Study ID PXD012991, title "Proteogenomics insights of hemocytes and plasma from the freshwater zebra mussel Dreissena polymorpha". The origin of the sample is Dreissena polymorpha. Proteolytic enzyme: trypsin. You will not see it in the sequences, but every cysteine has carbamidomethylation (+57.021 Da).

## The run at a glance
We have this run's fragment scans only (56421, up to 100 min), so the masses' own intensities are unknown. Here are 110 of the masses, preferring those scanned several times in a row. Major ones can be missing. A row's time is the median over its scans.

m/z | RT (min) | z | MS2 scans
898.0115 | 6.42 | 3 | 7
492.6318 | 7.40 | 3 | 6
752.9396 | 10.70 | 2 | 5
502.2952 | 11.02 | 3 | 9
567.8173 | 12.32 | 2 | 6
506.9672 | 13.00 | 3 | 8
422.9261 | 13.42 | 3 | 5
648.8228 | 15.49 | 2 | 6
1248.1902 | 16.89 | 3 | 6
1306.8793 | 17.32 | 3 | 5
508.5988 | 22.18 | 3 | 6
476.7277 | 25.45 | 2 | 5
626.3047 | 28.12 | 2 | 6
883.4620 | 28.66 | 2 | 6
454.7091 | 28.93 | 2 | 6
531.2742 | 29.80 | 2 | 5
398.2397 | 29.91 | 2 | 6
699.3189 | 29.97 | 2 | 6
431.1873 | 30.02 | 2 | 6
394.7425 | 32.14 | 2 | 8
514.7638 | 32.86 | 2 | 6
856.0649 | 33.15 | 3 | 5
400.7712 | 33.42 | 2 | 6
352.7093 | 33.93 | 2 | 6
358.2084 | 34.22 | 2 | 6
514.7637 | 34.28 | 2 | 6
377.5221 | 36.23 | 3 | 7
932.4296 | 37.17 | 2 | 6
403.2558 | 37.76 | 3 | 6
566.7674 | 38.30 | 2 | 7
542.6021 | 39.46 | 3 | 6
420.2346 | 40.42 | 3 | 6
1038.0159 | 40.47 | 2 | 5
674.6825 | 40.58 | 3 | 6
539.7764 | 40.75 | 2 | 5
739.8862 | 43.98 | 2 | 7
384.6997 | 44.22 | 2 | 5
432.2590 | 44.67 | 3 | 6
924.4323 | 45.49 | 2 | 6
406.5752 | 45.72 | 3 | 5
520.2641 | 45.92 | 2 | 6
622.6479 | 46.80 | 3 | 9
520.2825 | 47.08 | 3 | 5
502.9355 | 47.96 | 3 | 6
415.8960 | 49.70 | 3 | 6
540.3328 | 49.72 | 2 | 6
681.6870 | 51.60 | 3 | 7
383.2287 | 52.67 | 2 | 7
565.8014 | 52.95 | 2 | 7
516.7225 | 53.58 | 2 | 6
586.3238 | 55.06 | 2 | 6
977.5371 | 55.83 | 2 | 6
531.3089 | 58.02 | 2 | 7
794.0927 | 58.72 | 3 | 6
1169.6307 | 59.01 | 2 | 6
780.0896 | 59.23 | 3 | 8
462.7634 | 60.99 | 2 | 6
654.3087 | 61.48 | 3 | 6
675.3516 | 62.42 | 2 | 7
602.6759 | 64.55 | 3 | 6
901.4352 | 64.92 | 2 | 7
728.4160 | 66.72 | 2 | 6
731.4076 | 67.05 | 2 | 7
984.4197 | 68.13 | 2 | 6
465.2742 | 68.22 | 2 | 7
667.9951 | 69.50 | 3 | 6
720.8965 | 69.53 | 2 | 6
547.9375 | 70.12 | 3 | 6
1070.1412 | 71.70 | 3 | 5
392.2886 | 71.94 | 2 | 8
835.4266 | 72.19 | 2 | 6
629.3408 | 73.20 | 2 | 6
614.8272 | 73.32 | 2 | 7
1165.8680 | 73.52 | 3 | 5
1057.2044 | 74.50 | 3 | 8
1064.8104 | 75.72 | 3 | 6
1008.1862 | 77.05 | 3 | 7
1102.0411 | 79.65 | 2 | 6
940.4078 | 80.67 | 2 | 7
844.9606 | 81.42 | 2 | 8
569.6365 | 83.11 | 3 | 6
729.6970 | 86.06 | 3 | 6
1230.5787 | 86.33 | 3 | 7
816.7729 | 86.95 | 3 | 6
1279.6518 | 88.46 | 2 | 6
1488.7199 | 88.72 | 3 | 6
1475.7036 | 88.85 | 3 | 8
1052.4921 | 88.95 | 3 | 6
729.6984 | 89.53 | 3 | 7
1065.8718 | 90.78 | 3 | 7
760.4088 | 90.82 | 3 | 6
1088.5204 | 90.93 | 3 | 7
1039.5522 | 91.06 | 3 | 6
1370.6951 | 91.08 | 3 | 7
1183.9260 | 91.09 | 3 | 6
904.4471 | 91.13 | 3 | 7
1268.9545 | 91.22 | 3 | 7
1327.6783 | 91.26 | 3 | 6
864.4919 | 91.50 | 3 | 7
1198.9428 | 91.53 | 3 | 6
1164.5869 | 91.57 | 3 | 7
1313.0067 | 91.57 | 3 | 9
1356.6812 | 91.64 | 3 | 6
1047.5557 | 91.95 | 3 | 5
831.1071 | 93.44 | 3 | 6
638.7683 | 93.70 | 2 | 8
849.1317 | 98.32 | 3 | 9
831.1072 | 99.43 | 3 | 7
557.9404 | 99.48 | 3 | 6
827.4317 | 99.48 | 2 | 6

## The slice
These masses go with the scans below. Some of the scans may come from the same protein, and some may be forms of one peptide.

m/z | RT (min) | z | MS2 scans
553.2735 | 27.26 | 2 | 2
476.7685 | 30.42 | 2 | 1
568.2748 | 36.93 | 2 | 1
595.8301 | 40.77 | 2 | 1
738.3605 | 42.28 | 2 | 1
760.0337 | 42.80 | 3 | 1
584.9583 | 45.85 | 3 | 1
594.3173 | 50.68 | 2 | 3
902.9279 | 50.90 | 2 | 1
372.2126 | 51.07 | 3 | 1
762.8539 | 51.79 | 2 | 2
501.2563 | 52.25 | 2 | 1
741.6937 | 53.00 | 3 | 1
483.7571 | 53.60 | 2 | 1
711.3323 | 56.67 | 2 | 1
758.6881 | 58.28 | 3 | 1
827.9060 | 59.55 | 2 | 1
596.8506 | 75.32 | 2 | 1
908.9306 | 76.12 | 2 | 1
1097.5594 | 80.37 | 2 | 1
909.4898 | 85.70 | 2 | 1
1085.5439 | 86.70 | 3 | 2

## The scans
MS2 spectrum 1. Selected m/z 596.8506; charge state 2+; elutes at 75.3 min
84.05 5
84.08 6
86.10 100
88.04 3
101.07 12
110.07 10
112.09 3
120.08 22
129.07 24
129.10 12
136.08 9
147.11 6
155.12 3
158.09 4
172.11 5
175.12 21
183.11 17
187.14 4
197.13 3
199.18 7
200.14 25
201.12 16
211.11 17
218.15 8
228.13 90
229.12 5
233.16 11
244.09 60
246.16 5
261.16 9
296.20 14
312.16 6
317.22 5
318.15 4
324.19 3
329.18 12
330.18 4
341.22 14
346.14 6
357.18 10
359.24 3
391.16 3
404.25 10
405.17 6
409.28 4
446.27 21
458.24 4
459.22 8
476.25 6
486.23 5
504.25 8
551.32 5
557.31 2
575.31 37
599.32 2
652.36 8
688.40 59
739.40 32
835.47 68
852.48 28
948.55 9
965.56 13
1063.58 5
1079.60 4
Fragment ions: y(1) +K (147.11) | y(2) +A (218.15) | y(3) +V (317.22) | y(4) +S (404.25) | y(5) +F (551.32) | y(6) +T (652.36) | y(7) +S (739.40) | y(8) +L (852.48) | y(9) +I (965.56) | y(10) +N (1079.60) | b(2) +LN (228.13) | b(3) +I (341.22) | y(1)-H2O (129.10) | y(2)-NH3 (201.12) | b(2)-NH3 (211.11) | b(3)-NH3 (324.19) | a(2) (200.14) | Imm-K-NH3 (84.08) | Imm-L/I (86.10) | Imm-F (120.08)
Best match: LNILSTFSVAK - 99%
From: Endoplasmic reticulum resident protein 29 C-terminal domain-containing protein (DPMN_016028, A0A9D4N8X0)

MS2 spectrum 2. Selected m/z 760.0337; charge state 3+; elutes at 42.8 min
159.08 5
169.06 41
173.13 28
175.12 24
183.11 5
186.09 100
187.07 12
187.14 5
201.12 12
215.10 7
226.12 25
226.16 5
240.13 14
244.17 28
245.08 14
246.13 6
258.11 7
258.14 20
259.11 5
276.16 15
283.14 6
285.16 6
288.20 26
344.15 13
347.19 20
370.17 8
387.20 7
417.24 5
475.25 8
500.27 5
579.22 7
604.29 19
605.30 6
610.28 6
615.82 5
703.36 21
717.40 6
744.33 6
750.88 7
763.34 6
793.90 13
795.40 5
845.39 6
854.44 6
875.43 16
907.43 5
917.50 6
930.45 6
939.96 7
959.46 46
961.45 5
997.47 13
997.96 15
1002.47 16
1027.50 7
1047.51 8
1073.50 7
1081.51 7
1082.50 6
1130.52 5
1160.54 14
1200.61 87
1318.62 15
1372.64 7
Fragment ions: y(2) +EK (276.16) | y(3) +A (347.19) | y(4) +Q (475.25) | y(5) +E (604.29) | y(6) +V (703.36) | y(8) +TI (917.50) | y(11) +PGE (1200.61) | y(15)^2 (793.90) | y(16)^2 +Y (875.43) | y(17)^2 +E (939.96) | y(18)^2 +D (997.47) | b(2) +GQ (186.09) | b(3) +V (285.16) | y(2)-H2O (258.14) | b(2)-NH3 (169.06) | int GE-CO (159.08) | int GE (187.07) | int VD (215.10) | int KP (226.16) | int DE (245.08) | int EQ (258.11) | int SGN (259.11) | int VDE (344.15) | int SGNK (387.20)
Best match: GQVDEYSGNKPGETIVEQAEK - 99%
From: UspA domain-containing protein (DPMN_121496, A0A9D4GTN8)

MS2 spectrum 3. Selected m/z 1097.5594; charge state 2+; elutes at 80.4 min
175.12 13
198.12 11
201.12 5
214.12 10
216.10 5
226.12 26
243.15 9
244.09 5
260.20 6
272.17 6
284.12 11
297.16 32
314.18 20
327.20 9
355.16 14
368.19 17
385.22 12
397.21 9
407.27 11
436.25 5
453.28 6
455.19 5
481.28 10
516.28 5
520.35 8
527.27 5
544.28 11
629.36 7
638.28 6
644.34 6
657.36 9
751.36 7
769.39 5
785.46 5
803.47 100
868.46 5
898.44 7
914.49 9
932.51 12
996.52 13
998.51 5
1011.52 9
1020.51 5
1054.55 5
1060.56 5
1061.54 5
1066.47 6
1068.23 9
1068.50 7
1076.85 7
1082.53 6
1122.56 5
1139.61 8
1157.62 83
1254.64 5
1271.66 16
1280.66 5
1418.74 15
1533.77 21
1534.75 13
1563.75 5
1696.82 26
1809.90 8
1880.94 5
Fragment ions: y(2) +LK (260.20) | y(3) +F (407.27) | y(4) +L (520.35) | y(7) +PGE (803.47) | y(8) +E (932.51) | y(9) +Q (1060.56) | y(10) +P (1157.62) | y(11) +N (1271.66) | y(12) +F (1418.74) | y(13) +D (1533.77) | y(14) +Y (1696.82) | y(15) +L (1809.90) | y(16) +A (1880.94) | b(2) +K(+43.01)A (243.15) | b(3) +A (314.18) | b(4) +A (385.22) | y(7)-H2O (785.46) | y(8)-H2O (914.49) | y(10)-H2O (1139.61) | y(11)-NH3 (1254.64) | b(2)-NH3 (226.12) | b(3)-NH3 (297.16) | b(4)-NH3 (368.19) | b(5)-NH3 (481.28) | b(6)-NH3 (644.34) | int AAA (214.12) | int EPG (284.12) | int AAAL (327.20) | int PQE (355.16) | int PGEL (397.21) | int PGELF (544.28) | int PQEPGE (638.28) | int PGELFL (657.36)
Best match: K(+43.01)AAALYDFNPQEPGELFLK - 75%; alternatively (+43.01)-KAAALYDFNPQEPGELFLK - 15%
From: Growth factor receptor-bound protein 2 (DPMN_030915, A0A9D4RHJ1)

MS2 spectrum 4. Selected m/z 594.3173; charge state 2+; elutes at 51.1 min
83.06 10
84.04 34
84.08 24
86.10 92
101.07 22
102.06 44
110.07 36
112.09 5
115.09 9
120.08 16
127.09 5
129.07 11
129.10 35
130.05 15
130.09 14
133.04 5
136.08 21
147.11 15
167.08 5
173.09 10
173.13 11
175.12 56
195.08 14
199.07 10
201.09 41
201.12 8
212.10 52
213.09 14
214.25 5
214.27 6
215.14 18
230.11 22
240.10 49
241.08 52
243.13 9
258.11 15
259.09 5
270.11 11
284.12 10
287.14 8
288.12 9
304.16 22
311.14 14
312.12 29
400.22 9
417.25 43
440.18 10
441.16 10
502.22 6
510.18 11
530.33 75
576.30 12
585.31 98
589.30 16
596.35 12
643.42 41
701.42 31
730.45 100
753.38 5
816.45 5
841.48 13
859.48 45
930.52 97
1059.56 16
Fragment ions: y(1) +R (175.12) | y(2) +E (304.16) | y(3) +L (417.25) | y(4) +L (530.33) | y(5) +I (643.42) | y(6) +S (730.45) | y(7) +E (859.48) | y(8) +A (930.52) | y(9) +E (1059.56) | b(2) +QE (258.11) | y(2)-NH3 (287.14) | y(3)-NH3 (400.22) | y(7)-H2O (841.48) | b(2)-H2O (240.10) | b(2)-NH3 (241.08) | b(3)-H2O (311.14) | b(3)-NH3 (312.12) | b(4)-H2O (440.18) | b(4)-NH3 (441.16) | b(7)-H2O (753.38) | a(1) (101.07) | a(2) (230.11) | p-H2O^2 (585.31) | int EA-CO (173.09) | int SI-CO (173.13) | int EA (201.09) | int SI (201.12) | int LE-CO (215.14) | int LE (243.13) | int AES-H2O (270.11) | int AES (288.12) | Imm-E-H2O (84.04) | Imm-L/I (86.10) | Imm-E (102.06) | Imm-R-NH3 (112.09)
Best match: QEAESILLER - 99%
From: Growth factor receptor-bound protein 2 (DPMN_030915, A0A9D4RHJ1)

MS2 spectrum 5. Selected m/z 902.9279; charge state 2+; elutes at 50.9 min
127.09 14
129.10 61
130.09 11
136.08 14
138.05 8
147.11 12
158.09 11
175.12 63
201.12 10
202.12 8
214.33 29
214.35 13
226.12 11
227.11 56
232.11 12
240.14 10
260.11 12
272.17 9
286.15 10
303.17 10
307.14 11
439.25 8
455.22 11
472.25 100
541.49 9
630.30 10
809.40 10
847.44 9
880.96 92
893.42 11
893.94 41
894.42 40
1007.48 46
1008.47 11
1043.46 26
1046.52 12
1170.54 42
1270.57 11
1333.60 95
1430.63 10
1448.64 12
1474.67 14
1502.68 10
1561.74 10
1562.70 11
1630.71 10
Fragment ions: y(1) +R (175.12) | y(2) +Q (303.17) | y(7) (893.42) | y(9) +GG (1007.48) | y(10) +Y (1170.54) | y(11) +Y (1333.60) | y(12) +D (1448.64) | y(13) +I (1561.74) | b(4) (472.25) | b(9) (1043.46) | b(11) +VQ (1270.57) | b(13) +TM (1502.68) | b(14) +Q (1630.71) | y(1)-NH3 (158.09) | y(2)-NH3 (286.15) | y(12)-H2O (1430.63) | b(2)-NH3 (227.11) | b(4)-NH3 (455.22) | p-H2O^2 (893.94) | p-NH3^2 (894.42) | int MQ-CO (232.11) | int MQ (260.11) | Imm-Y (136.08)
Best match: SRIDYYGGMVQTMQR - 99%
From: Counting factor associated protein D (DPMN_137614, A0A9D4JHU1)

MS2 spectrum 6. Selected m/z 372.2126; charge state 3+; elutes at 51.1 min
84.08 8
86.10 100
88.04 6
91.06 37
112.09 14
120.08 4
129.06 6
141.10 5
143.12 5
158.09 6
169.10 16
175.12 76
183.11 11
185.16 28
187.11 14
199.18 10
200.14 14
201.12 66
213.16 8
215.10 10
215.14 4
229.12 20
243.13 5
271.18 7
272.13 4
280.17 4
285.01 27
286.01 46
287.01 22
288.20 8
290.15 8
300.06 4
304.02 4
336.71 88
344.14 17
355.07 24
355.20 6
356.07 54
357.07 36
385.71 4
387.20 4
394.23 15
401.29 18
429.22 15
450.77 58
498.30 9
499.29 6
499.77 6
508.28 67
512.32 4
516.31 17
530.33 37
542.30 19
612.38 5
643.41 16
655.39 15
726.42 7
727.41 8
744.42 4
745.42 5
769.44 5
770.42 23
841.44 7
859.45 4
Fragment ions: y(1) +R (175.12) | y(2) +D (290.15) | y(4)^2 +IR (280.17) | y(5)^2 +L (336.71) | y(6)^2 +D (394.23) | y(7)^2 +L (450.77) | y(8)^2 +D (508.28) | b(2) +VD (215.10) | y(1)-NH3 (158.09) | y(2)-H2O (272.13) | y(3)-NH3 (429.22) | y(4)-NH3 (542.30) | y(5)-NH3 (655.39) | y(6)-NH3 (770.42) | y(6)-NH3^2 (385.71) | y(8)-NH3^2 (499.77) | a(2) (187.11) | int DL-CO (201.12) | int DL (229.12) | int DLD (344.14) | int DLIR (498.30) | Imm-L/I (86.10) | Imm-D (88.04) | Imm-R-NH3 (112.09)
Best match: VDLDLIRDR - 99%
From: t-SNARE coiled-coil homology domain-containing protein (DPMN_160642, A0A9D4EN82)

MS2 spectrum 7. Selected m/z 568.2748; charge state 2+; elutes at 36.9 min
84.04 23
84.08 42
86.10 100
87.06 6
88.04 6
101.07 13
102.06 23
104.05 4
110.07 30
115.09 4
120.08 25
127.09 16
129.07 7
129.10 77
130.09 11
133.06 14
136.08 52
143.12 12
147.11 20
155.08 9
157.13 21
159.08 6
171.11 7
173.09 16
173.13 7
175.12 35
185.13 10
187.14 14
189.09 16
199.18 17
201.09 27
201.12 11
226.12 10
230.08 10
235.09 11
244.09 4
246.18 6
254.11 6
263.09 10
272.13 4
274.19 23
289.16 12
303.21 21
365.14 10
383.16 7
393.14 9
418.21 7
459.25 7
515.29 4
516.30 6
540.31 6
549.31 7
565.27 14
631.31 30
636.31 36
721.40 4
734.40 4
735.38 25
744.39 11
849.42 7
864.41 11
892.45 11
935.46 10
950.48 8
Fragment ions: y(1) +R (175.12) | y(2) +N (289.16) | y(3) +E (418.21) | y(4) +F (565.27) | y(5) +A (636.31) | y(6) +V (735.38) | y(8) +AE (935.46) | b(2) +EA (201.09) | b(3) +A (272.13) | b(3)-H2O (254.11) | b(4)-H2O (383.16) | a(1) (102.06) | a(2) (173.09) | Imm-E-H2O (84.04) | Imm-N (87.06) | Imm-F (120.08)
Best match: EAAEVAFENR - 99%
From: Vacuolar protein sorting-associated protein 16 homolog (DPMN_074955, A0A9D4BNX6)

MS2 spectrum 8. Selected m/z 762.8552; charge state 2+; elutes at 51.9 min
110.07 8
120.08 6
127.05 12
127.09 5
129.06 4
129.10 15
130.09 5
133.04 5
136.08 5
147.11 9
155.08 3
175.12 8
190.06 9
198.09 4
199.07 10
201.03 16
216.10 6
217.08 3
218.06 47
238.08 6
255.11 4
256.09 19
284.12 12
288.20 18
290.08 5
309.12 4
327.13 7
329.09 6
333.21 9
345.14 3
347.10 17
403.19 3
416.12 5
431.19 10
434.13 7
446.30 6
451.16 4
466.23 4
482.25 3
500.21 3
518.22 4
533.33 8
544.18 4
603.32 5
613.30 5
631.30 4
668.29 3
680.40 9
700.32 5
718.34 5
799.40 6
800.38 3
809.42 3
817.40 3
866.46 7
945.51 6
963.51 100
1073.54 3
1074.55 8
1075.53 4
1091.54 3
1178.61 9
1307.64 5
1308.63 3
Fragment ions: y(1) +K (147.11) | y(3) +SV (333.21) | y(4) +L (446.30) | y(5) +S (533.33) | y(6) +F (680.40) | y(8) +GE (866.46) | y(9) +P (963.51) | y(11) +SQ (1178.61) | y(12) +E (1307.64) | b(2) +GC (218.06) | b(3) +E (347.10) | b(4) +S (434.13) | y(1)-H2O (129.10) | y(1)-NH3 (130.09) | y(9)-H2O (945.51) | y(10)-NH3 (1074.55) | b(3)-H2O (329.09) | b(4)-H2O (416.12) | a(2) (190.06) | int PG-CO (127.09) | int PG (155.08) | int SQ-H2O (198.09) | int SQ (216.10) | int PGE (284.12) | int CE (290.08) | int PGEF (431.19) | Imm-F (120.08) | Imm-C(cam) (133.04)
Best match: GCESQPGEFSLSVK - 99%
From: Growth factor receptor-bound protein 2 (DPMN_030915, A0A9D4RHJ1)

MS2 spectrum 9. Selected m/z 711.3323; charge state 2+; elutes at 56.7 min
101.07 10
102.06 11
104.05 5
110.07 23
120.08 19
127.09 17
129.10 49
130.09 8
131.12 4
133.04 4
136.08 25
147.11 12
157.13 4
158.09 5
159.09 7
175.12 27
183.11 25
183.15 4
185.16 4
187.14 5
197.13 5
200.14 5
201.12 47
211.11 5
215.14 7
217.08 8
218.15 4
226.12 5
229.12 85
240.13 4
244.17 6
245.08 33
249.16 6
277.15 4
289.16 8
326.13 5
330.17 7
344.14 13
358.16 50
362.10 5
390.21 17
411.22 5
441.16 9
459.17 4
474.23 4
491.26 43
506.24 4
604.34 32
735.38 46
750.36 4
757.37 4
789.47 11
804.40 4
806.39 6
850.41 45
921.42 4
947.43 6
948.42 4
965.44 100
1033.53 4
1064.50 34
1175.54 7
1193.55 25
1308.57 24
Fragment ions: y(1) +R (175.12) | y(2) +N (289.16) | y(3) +T (390.21) | y(4) +T (491.26) | y(5) +L (604.34) | y(6) +M (735.38) | y(7) +D (850.41) | y(8) +D (965.44) | y(9) +V (1064.50) | y(10) +E (1193.55) | y(11) +D (1308.57) | b(2) +ID (229.12) | b(3) +E (358.16) | y(1)-NH3 (158.09) | y(4)-NH3 (474.23) | y(8)-H2O (947.43) | y(8)-NH3 (948.42) | y(10)-H2O (1175.54) | b(2)-H2O (211.11) | a(2) (201.12) | a(3) (330.17) | int LT-CO (187.14) | int LT-H2O (197.13) | int LT (215.14) | int DE-CO (217.08) | int DE (245.08) | int DEV-H2O (326.13) | int DEV (344.14) | int DDM (362.10) | int DEVD (459.17) | Imm-E (102.06) | Imm-M (104.05)
Best match: IDEVDDMLTTNR - 99%
From: Complex I-49kD (DPMN_058193, A0A9D4C1B5)

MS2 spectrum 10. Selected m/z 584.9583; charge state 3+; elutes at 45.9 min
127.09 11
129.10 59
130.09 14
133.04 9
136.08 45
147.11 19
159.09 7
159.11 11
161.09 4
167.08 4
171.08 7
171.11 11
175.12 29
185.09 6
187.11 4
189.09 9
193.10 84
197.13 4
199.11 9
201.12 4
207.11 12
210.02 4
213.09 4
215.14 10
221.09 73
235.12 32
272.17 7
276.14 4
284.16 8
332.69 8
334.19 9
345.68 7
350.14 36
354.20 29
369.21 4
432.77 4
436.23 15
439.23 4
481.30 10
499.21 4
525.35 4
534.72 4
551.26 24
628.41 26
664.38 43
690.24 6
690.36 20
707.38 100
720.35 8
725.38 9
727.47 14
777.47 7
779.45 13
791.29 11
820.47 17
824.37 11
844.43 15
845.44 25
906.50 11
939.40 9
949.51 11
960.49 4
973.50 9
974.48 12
Fragment ions: y(1) +R (175.12) | y(3) +FN (436.23) | y(4) +D (551.26) | y(4)^2 (276.14) | y(6) +CL (824.37) | y(7) +D (939.40) | b(2)^2 +KK (129.10) | b(3)-NH3 (369.21) | Imm-C(cam) (133.04)
Best match: KKEEISVDCLDFNR - 90%
From: Serine/threonine-protein phosphatase 2A 55 kDa regulatory subunit B (DPMN_098392, A0A9D4LEL6)

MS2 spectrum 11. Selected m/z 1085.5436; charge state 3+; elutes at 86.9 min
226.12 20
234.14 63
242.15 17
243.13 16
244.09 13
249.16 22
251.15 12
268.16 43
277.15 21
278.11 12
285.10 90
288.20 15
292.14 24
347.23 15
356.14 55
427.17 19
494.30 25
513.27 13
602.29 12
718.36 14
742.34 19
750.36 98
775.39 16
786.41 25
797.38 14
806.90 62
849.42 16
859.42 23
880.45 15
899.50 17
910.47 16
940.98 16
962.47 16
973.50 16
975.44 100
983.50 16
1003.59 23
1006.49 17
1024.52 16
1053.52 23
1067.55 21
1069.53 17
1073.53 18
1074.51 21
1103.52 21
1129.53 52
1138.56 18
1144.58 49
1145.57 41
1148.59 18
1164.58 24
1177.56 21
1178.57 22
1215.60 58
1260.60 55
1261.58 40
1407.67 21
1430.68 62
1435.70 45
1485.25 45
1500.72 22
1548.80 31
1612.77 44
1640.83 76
Fragment ions: y(2) +SK (234.14) | y(3) +I (347.23) | y(4) +F (494.30) | y(6) +YE (786.41) | y(7) +I (899.50) | y(9) +DD (1129.53) | y(10) +M (1260.60) | y(12) +GL (1430.68) | y(14) +PL (1640.83) | b(2) +M(+15.99)H (285.10) | b(3) +A (356.14) | b(4) +A (427.17) | b(7) +YIR (859.42) | b(14)^2 (750.36) | b(15) +L (1612.77) | b(15)^2 (806.90) | b(22)^2 (1177.56) | b(3)-CH4SO (292.14) | b(14)-CH4SO (1435.70) | b(20)-H2O^2 (1053.52) | int QD (244.09) | int YI-CO (249.16) | int PLG (268.16) | int YI (277.15)
Best match: M(+15.99)HAAYIRPGGVSQDLPLGLMDDIYEFISK as its M+2 isotope - 98%
From: Complex I-49kD (DPMN_058193, A0A9D4C1B5)

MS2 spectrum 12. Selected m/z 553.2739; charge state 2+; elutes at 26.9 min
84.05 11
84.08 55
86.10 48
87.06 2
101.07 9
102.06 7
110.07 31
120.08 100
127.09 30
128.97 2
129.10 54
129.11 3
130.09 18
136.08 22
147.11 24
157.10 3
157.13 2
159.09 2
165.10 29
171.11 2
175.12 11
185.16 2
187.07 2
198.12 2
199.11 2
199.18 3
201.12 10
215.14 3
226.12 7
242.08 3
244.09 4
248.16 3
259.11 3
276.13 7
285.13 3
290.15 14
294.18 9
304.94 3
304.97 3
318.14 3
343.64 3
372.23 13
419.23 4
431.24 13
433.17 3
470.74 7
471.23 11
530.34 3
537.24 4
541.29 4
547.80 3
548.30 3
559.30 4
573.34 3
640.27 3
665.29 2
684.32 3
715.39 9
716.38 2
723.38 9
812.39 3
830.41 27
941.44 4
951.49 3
Fragment ions: y(1) +K (147.11) | y(2) +F (294.18) | y(3) +H (431.24) | y(4) +Q (559.30) | y(6) +GV (715.39) | y(7) +D (830.41) | b(2) +FQ (276.13) | y(1)-H2O (129.10) | y(1)-NH3 (130.09) | y(4)-H2O (541.29) | y(8)-H2O^2 (470.74) | y(8)-NH3^2 (471.23) | b(2)-NH3 (259.11) | Imm-Q-NH3 (84.05) | Imm-K-NH3 (84.08) | Imm-Q (101.07) | Imm-H (110.07) | Imm-F (120.08)
Best match: FQDGVQHFK - 99%
From: Growth factor receptor-bound protein 2 (DPMN_030915, A0A9D4RHJ1)

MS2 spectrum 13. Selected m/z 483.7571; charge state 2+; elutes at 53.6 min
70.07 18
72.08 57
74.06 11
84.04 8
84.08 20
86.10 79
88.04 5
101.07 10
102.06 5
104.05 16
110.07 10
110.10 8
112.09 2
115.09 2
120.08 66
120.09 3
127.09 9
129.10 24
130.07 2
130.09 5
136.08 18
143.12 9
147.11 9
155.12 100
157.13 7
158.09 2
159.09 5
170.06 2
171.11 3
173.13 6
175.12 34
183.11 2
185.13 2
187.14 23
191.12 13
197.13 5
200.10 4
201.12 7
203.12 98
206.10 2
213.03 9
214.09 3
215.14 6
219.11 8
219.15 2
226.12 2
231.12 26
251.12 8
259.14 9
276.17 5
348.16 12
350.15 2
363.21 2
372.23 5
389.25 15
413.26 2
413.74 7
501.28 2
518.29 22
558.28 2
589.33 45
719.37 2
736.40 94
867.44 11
Fragment ions: y(1) +R (175.12) | y(2) +T (276.17) | y(3) +I (389.25) | y(4) +E (518.29) | y(5) +A (589.33) | y(6) +F (736.40) | y(7) +M (867.44) | b(2) +VM (231.12) | y(1)-NH3 (158.09) | y(2)-NH3 (259.14) | y(3)-NH3 (372.23) | y(6)-NH3 (719.37) | a(2) (203.12) | int IT-CO (187.14) | int FA-CO (191.12) | int IT-H2O (197.13) | int IT (215.14) | int FA (219.11) | int FAE (348.16) | int MFA (350.15) | Imm-V (72.08) | Imm-T (74.06) | Imm-E-H2O (84.04) | Imm-L/I (86.10) | Imm-E (102.06) | Imm-M (104.05) | Imm-R-NH3 (112.09) | Imm-F (120.08)
Best match: VMFAEITR - 99%
From: Complex I-49kD (DPMN_058193, A0A9D4C1B5)

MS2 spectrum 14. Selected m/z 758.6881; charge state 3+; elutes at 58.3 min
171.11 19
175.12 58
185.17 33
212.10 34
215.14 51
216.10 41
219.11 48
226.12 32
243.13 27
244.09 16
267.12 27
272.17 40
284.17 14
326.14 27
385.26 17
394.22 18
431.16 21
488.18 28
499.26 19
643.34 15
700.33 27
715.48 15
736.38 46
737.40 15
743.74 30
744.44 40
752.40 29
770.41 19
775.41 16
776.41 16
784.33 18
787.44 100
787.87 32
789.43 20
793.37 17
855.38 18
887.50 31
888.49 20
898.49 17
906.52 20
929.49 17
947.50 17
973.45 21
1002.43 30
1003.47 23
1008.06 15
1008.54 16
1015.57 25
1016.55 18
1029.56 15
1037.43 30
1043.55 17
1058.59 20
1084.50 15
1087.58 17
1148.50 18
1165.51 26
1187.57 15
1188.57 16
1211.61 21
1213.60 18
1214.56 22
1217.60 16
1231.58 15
Fragment ions: y(2) +HK (284.17) | y(4) +SQ (499.26) | y(6) +FM(+15.99) (793.37) | y(8) +DE (1037.43) | y(9) +Q (1165.51) | y(13)^2 (787.87) | b(7) (700.33) | a(2) (185.17)
Best match: LVGPM(+15.99)ADPQALQDEFM(+15.99)SQHK - 90%
From: UspA domain-containing protein (DPMN_121496, A0A9D4GTN8)

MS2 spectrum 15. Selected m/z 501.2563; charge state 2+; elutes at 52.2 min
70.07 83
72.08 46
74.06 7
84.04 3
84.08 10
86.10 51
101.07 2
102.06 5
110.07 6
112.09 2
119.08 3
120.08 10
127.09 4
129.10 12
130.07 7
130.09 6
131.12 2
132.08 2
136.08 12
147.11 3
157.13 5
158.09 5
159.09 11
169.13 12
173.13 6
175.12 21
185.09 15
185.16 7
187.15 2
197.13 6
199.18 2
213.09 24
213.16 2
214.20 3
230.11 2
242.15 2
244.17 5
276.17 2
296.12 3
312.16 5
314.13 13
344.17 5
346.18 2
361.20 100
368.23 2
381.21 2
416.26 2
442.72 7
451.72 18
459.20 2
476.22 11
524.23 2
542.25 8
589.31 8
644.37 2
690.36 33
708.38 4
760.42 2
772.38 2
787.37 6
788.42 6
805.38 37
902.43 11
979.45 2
Fragment ions: y(1) +R (175.12) | y(2) +W (361.20) | y(3) +D (476.22) | y(4) +I (589.31) | y(5) +T (690.36) | y(6) +D (805.38) | y(7) +P (902.43) | y(7)^2 (451.72) | b(2) +VP (197.13) | b(3) +D (312.16) | y(1)-NH3 (158.09) | y(2)-NH3 (344.17) | y(3)-NH3 (459.20) | y(6)-H2O (787.37) | y(7)-H2O^2 (442.72) | a(2) (169.13) | int PD-CO (185.09) | int PD (213.09) | int PDT-H2O (296.12) | int PDT (314.13) | int PDTID (542.25) | Imm-P (70.07) | Imm-V (72.08) | Imm-T (74.06) | Imm-L/I (86.10) | Imm-R-NH3 (112.09) | Imm-W (159.09)
Best match: VPDTIDWR - 99%
From: Counting factor associated protein D (DPMN_137614, A0A9D4JHU1)

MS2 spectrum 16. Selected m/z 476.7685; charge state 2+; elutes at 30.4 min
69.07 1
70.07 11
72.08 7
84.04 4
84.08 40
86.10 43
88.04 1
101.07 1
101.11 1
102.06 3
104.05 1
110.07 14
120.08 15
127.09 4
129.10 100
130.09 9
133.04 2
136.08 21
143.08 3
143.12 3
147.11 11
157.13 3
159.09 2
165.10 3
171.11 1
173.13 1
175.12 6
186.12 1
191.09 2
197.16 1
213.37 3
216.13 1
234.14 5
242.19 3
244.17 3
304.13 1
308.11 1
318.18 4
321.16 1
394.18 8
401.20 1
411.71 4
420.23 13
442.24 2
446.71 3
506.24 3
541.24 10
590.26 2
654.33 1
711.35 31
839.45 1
Fragment ions: y(1) +K (147.11) | y(2) +S (234.14) | y(3) +C (394.18) | y(4) +F (541.24) | y(5) +I (654.33) | y(6) +G (711.35) | y(7) +K (839.45) | y(7)^2 (420.23) | b(2) +IK (242.19) | y(1)-H2O (129.10) | y(1)-NH3 (130.09) | y(2)-H2O (216.13) | y(7)-NH3^2 (411.71) | int GIF (318.18) | Imm-K-NH3 (84.08) | Imm-L/I (86.10) | Imm-K (101.11) | Imm-F (120.08) | Imm-C(cam) (133.04)
Best match: IKGIFCSK - 99%
From: Secreted protein (DPMN_060405, A0A9D4C560)

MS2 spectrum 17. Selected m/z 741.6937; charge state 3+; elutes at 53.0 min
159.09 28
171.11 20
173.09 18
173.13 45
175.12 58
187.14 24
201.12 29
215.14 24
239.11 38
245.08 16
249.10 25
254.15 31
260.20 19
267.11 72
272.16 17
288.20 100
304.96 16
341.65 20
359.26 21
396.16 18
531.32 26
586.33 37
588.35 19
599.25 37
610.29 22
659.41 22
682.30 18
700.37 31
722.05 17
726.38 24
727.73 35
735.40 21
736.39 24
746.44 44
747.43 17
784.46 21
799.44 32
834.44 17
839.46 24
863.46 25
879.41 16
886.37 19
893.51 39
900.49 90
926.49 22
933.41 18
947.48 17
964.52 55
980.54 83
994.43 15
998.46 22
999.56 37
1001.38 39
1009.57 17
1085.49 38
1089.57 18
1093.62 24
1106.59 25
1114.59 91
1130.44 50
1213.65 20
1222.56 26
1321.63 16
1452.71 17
Fragment ions: y(2) +LK (260.20) | y(3) +V (359.26) | y(6) +KGD (659.41) | y(7) +S (746.44) | y(8) +F (893.51) | y(9) +S (980.54) | y(10) +L (1093.62) | y(13) +DDE (1452.71) | b(2) +HE (267.11) | b(5) +FNA (599.25) | b(8) +TAD (886.37) | b(9) +D (1001.38) | b(10) +E (1130.44) | b(2)-H2O (249.10) | b(3)-H2O (396.16) | b(6)-H2O (682.30) | b(6)-H2O^2 (341.65) | a(2) (239.11)
Best match: HEFNATADDELSFSKGDVLK - 99%
From: Growth factor receptor-bound protein 2 (DPMN_030915, A0A9D4RHJ1)

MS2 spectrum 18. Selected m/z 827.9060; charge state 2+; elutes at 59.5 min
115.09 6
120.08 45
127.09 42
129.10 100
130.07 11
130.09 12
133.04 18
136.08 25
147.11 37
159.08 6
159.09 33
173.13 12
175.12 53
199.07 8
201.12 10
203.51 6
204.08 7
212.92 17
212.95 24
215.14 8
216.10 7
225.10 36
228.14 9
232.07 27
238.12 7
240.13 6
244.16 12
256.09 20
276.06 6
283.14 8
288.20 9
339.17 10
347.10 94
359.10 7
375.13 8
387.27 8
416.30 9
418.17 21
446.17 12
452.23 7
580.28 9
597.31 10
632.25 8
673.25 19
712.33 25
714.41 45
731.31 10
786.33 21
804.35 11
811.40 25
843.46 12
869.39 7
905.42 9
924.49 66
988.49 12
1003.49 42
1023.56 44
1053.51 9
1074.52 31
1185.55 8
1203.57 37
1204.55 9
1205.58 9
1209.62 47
Fragment ions: y(1) +K (147.11) | y(5) (597.31) | y(6) +D (712.33) | y(7) +V (811.40) | y(8) +L (924.49) | y(9) +V (1023.56) | y(10) +W (1209.62) | b(2) +AC (232.07) | b(3) +D (347.10) | b(4) +V (446.17) | b(5) +W (632.25) | b(6) +V (731.31) | y(1)-H2O (129.10) | y(1)-NH3 (130.09) | y(4)-NH3 (452.23) | y(5)-NH3 (580.28) | a(2) (204.08) | a(4) (418.17) | int CDV (375.13) | Imm-C(cam) (133.04) | Imm-W (159.09)
Best match: ACDVWVLVDQQGHK - 99%
From: Counting factor associated protein D (DPMN_137614, A0A9D4JHU1)

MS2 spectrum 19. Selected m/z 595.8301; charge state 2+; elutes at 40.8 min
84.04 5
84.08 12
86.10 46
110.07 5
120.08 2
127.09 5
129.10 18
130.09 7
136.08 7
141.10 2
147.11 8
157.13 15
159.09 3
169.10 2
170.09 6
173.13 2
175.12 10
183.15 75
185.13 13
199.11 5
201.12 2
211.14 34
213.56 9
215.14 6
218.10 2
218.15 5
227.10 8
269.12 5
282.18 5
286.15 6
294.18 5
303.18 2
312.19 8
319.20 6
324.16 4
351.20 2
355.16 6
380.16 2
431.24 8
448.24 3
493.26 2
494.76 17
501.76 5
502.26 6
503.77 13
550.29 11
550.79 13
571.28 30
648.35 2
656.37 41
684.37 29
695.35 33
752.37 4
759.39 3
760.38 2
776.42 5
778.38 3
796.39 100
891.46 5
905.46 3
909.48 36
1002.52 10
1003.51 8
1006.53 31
Fragment ions: y(1) +R (175.12) | y(2) +Q (303.18) | y(3) +Q (431.24) | y(5) +TY (695.35) | y(6) +T (796.39) | y(7) +L (909.48) | y(8) +P (1006.53) | y(8)^2 (503.77) | b(2) +IA (185.13) | b(3) +P (282.18) | y(2)-NH3 (286.15) | y(6)-H2O (778.38) | y(7)-H2O (891.46) | y(8)-H2O^2 (494.76) | a(2) (157.13) | int AP-CO (141.10) | int AP (169.10) | int PL-CO (183.15) | int PL (211.14) | int LT (215.14) | int PLT-H2O (294.18) | int PLT (312.19) | Imm-Q-NH3 (84.04) | Imm-L/I (86.10) | Imm-Y (136.08)
Best match: IAPLTTYQQR - 99%
From: Counting factor associated protein D (DPMN_137614, A0A9D4JHU1)
Probably co-isolated: EREVGIPPEQSLETAK/3 at m/z 594.98, with y(1) (147.11) | y(2) (218.15) | y(3) (319.20) | y(4) (448.24) | b(5) (571.28) | y(6) (648.35) | b(6) (684.37) | y(7) (776.42) | y(8) (905.46)

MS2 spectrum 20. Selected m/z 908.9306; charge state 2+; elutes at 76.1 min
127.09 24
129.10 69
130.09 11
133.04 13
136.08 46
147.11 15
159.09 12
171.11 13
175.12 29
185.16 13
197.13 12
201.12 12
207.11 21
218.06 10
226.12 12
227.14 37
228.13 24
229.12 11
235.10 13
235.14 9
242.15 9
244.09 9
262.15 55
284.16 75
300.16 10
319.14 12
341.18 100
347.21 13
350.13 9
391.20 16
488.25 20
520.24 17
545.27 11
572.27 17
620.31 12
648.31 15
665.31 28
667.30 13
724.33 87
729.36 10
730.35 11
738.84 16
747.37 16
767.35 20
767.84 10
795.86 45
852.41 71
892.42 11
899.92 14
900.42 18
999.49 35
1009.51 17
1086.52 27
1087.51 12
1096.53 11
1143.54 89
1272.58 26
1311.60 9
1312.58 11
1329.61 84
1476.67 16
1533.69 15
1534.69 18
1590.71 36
Fragment ions: y(1) +R (175.12) | y(2) +S (262.15) | y(4) +EE (520.24) | y(5) +F (667.30) | y(6) +G (724.33) | y(7) +K (852.41) | y(8) +F (999.49) | y(9) +S (1086.52) | y(10) +G (1143.54) | y(10)^2 (572.27) | y(11) +E (1272.58) | y(12) +G (1329.61) | y(12)^2 (665.31) | y(13) +F (1476.67) | y(13)^2 (738.84) | y(14) +G (1533.69) | y(14)^2 (767.35) | y(15) +G (1590.71) | y(15)^2 (795.86) | b(2) +(+42.01)-AL (227.14) | b(3) +G (284.16) | b(4) +G (341.18) | b(5) +F (488.25) | b(6) +G (545.27) | y(12)-H2O (1311.60) | y(12)-NH3 (1312.58) | p-H2O^2 (899.92) | p-NH3^2 (900.42) | int LG (171.11) | int LGG (228.13) | int GEG (244.09) | int GGFG (319.14) | y(14) 13C (1534.69)
Best match: (+42.01)-ALGGFGEGSFKGFEESR - 99%
From: t-SNARE coiled-coil homology domain-containing protein (DPMN_160642, A0A9D4EN82)

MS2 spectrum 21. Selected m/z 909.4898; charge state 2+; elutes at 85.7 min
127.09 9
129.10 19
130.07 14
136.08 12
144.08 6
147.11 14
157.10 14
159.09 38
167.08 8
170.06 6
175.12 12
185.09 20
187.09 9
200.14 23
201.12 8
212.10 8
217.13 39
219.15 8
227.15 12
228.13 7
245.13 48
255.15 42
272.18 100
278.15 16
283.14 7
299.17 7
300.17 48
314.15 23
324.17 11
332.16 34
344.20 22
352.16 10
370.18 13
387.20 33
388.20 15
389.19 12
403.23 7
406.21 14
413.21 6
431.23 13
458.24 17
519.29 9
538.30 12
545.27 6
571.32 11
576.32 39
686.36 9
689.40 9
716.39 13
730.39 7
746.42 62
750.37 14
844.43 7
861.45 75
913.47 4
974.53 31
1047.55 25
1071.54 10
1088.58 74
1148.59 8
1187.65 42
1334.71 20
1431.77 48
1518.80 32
Fragment ions: y(1) +K (147.11) | y(2) +M (278.15) | y(3) +Q (406.21) | y(4) +L (519.29) | y(5) +G (576.32) | y(6) +L (689.40) | y(7) +G (746.42) | y(8) +D (861.45) | y(8)^2 (431.23) | y(9) +I (974.53) | y(10) +N (1088.58) | y(11) +V (1187.65) | y(12) +F (1334.71) | y(13) +P (1431.77) | y(13)^2 (716.39) | y(14) +S (1518.80) | b(2) +WL (300.17) | b(3) +S (387.20) | b(6) +PFV (730.39) | b(7) +N (844.43) | y(1)-H2O (129.10) | y(3)-H2O (388.20) | y(3)-NH3 (389.19) | y(10)-NH3 (1071.54) | a(2) (272.18) | int SP-CO (157.10) | int SP-H2O (167.08) | int SP (185.09) | int LS (201.12) | int PF-CO (217.13) | int NI (228.13) | int PF (245.13) | int GLQ (299.17) | int SPF-H2O (314.15) | int SPF (332.16) | int PFV (344.20) | int PFVN (458.24) | int PFVNI (571.32) | int PFVNID (686.36) | Imm-W (159.09)
Best match: WLSPFVNIDGLGLQMK - 90%
From: Secreted protein (DPMN_060405, A0A9D4C560)

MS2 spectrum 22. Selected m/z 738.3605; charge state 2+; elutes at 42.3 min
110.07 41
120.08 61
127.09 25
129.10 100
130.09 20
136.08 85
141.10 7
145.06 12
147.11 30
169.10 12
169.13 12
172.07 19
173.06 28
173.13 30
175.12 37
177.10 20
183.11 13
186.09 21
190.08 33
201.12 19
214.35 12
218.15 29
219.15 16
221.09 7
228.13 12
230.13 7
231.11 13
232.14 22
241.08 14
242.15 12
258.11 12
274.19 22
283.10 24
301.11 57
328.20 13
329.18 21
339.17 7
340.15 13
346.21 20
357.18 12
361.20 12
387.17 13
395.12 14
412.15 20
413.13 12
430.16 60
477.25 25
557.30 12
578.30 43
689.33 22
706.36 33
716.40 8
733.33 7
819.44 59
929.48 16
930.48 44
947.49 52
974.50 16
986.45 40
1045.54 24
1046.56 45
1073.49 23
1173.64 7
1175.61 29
Fragment ions: y(1) +K (147.11) | y(2) +A (218.15) | y(3) +Q (346.21) | y(4) +M (477.25) | y(5) +T (578.30) | y(6) +Q (706.36) | y(7) +L (819.44) | y(8) +Q (947.49) | y(9) +V (1046.56) | y(10) +E (1175.61) | b(2) +DG (173.06) | b(3) +Q (301.11) | b(4) +E (430.16) | y(1)-H2O (129.10) | y(1)-NH3 (130.09) | y(2)-NH3 (201.12) | y(3)-H2O (328.20) | y(3)-NH3 (329.18) | y(6)-NH3 (689.33) | y(8)-H2O (929.48) | y(8)-NH3 (930.48) | b(3)-H2O (283.10) | b(4)-H2O (412.15) | b(4)-NH3 (413.13) | a(2) (145.06) | int GQ (186.09) | int VQ (228.13) | int QL (242.15) | int QE (258.11) | int QEV-H2O (339.17) | int QEV (357.18)
Best match: DGQEVQLQTMQAK - 99%
From: t-SNARE coiled-coil homology domain-containing protein (DPMN_160642, A0A9D4EN82)

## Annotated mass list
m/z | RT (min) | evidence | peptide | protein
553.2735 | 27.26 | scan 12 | FQDGVQHFK | Growth factor receptor-bound protein 2 (A0A9D4RHJ1)
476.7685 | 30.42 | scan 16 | IKGIFCSK | Secreted protein (A0A9D4C560)
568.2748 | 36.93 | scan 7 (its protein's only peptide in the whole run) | EAAEVAFENR | Vacuolar protein sorting-associated protein 16 homolog (A0A9D4BNX6) (rests on one peptide)
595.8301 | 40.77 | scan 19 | IAPLTTYQQR | Counting factor associated protein D (A0A9D4JHU1)
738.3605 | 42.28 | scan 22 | DGQEVQLQTMQAK | t-SNARE coiled-coil homology domain-containing protein (A0A9D4EN82)
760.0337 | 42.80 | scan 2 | GQVDEYSGNKPGETIVEQAEK | UspA domain-containing protein (A0A9D4GTN8)
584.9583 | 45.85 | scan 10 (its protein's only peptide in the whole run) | KKEEISVDCLDFNR | Serine/threonine-protein phosphatase 2A 55 kDa regulatory subunit B (A0A9D4LEL6) (rests on one peptide)
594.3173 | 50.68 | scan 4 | QEAESILLER | Growth factor receptor-bound protein 2 (A0A9D4RHJ1)
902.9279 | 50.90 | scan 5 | SRIDYYGGMVQTMQR | Counting factor associated protein D (A0A9D4JHU1)
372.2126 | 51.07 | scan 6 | VDLDLIRDR | t-SNARE coiled-coil homology domain-containing protein (A0A9D4EN82)
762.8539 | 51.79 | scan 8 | GCESQPGEFSLSVK | Growth factor receptor-bound protein 2 (A0A9D4RHJ1)
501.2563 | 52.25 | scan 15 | VPDTIDWR | Counting factor associated protein D (A0A9D4JHU1)
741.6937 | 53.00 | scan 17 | HEFNATADDELSFSKGDVLK | Growth factor receptor-bound protein 2 (A0A9D4RHJ1)
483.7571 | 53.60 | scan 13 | VMFAEITR | Complex I-49kD (A0A9D4C1B5)
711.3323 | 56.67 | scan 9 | IDEVDDMLTTNR | Complex I-49kD (A0A9D4C1B5)
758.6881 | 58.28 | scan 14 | LVGPM(+15.99)ADPQALQDEFM(+15.99)SQHK | UspA domain-containing protein (A0A9D4GTN8)
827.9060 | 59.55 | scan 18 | ACDVWVLVDQQGHK | Counting factor associated protein D (A0A9D4JHU1)
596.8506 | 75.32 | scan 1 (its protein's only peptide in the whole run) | LNILSTFSVAK | Endoplasmic reticulum resident protein 29 C-terminal domain-containing protein (A0A9D4N8X0) (rests on one peptide)
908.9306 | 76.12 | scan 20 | (+42.01)-ALGGFGEGSFKGFEESR | t-SNARE coiled-coil homology domain-containing protein (A0A9D4EN82)
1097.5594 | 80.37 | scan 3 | K(+43.01)AAALYDFNPQEPGELFLK (site uncertain) | Growth factor receptor-bound protein 2 (A0A9D4RHJ1)
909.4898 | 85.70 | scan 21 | WLSPFVNIDGLGLQMK | Secreted protein (A0A9D4C560)
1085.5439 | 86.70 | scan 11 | M(+15.99)HAAYIRPGGVSQDLPLGLMDDIYEFISK as its M+2 isotope | Complex I-49kD (A0A9D4C1B5)

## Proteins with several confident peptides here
- Scans 2 and 14: 2 peptides of UspA domain-containing protein (DPMN_121496, A0A9D4GTN8). These scans cover residues 3-22 and 42-62 of its 107 residues.
- Scans 3, 4, 8, 12 and 17: 5 peptides of Growth factor receptor-bound protein 2 (DPMN_030915, A0A9D4RHJ1). These scans cover residues 7-26, 68-77, 93-115 and 173-191 of its 246 residues.
- Scans 5, 15, 18 and 19: 4 peptides of Counting factor associated protein D (DPMN_137614, A0A9D4JHU1). These scans cover residues 69-83, 95-104, 145-158 and 334-341 of its 553 residues.
- Scans 6, 20 and 22: 3 peptides of t-SNARE coiled-coil homology domain-containing protein (DPMN_160642, A0A9D4EN82). These scans cover residues 2-18 and 154-175 of its 267 residues.
- Scans 9, 11 and 13: 3 peptides of Complex I-49kD (DPMN_058193, A0A9D4C1B5). These scans cover residues 176-183, 226-254 and 259-270 of its 467 residues.
- Scans 16 and 21: 2 peptides of Secreted protein (DPMN_060405, A0A9D4C560). These scans cover residues 257-264 and 287-302 of its 446 residues.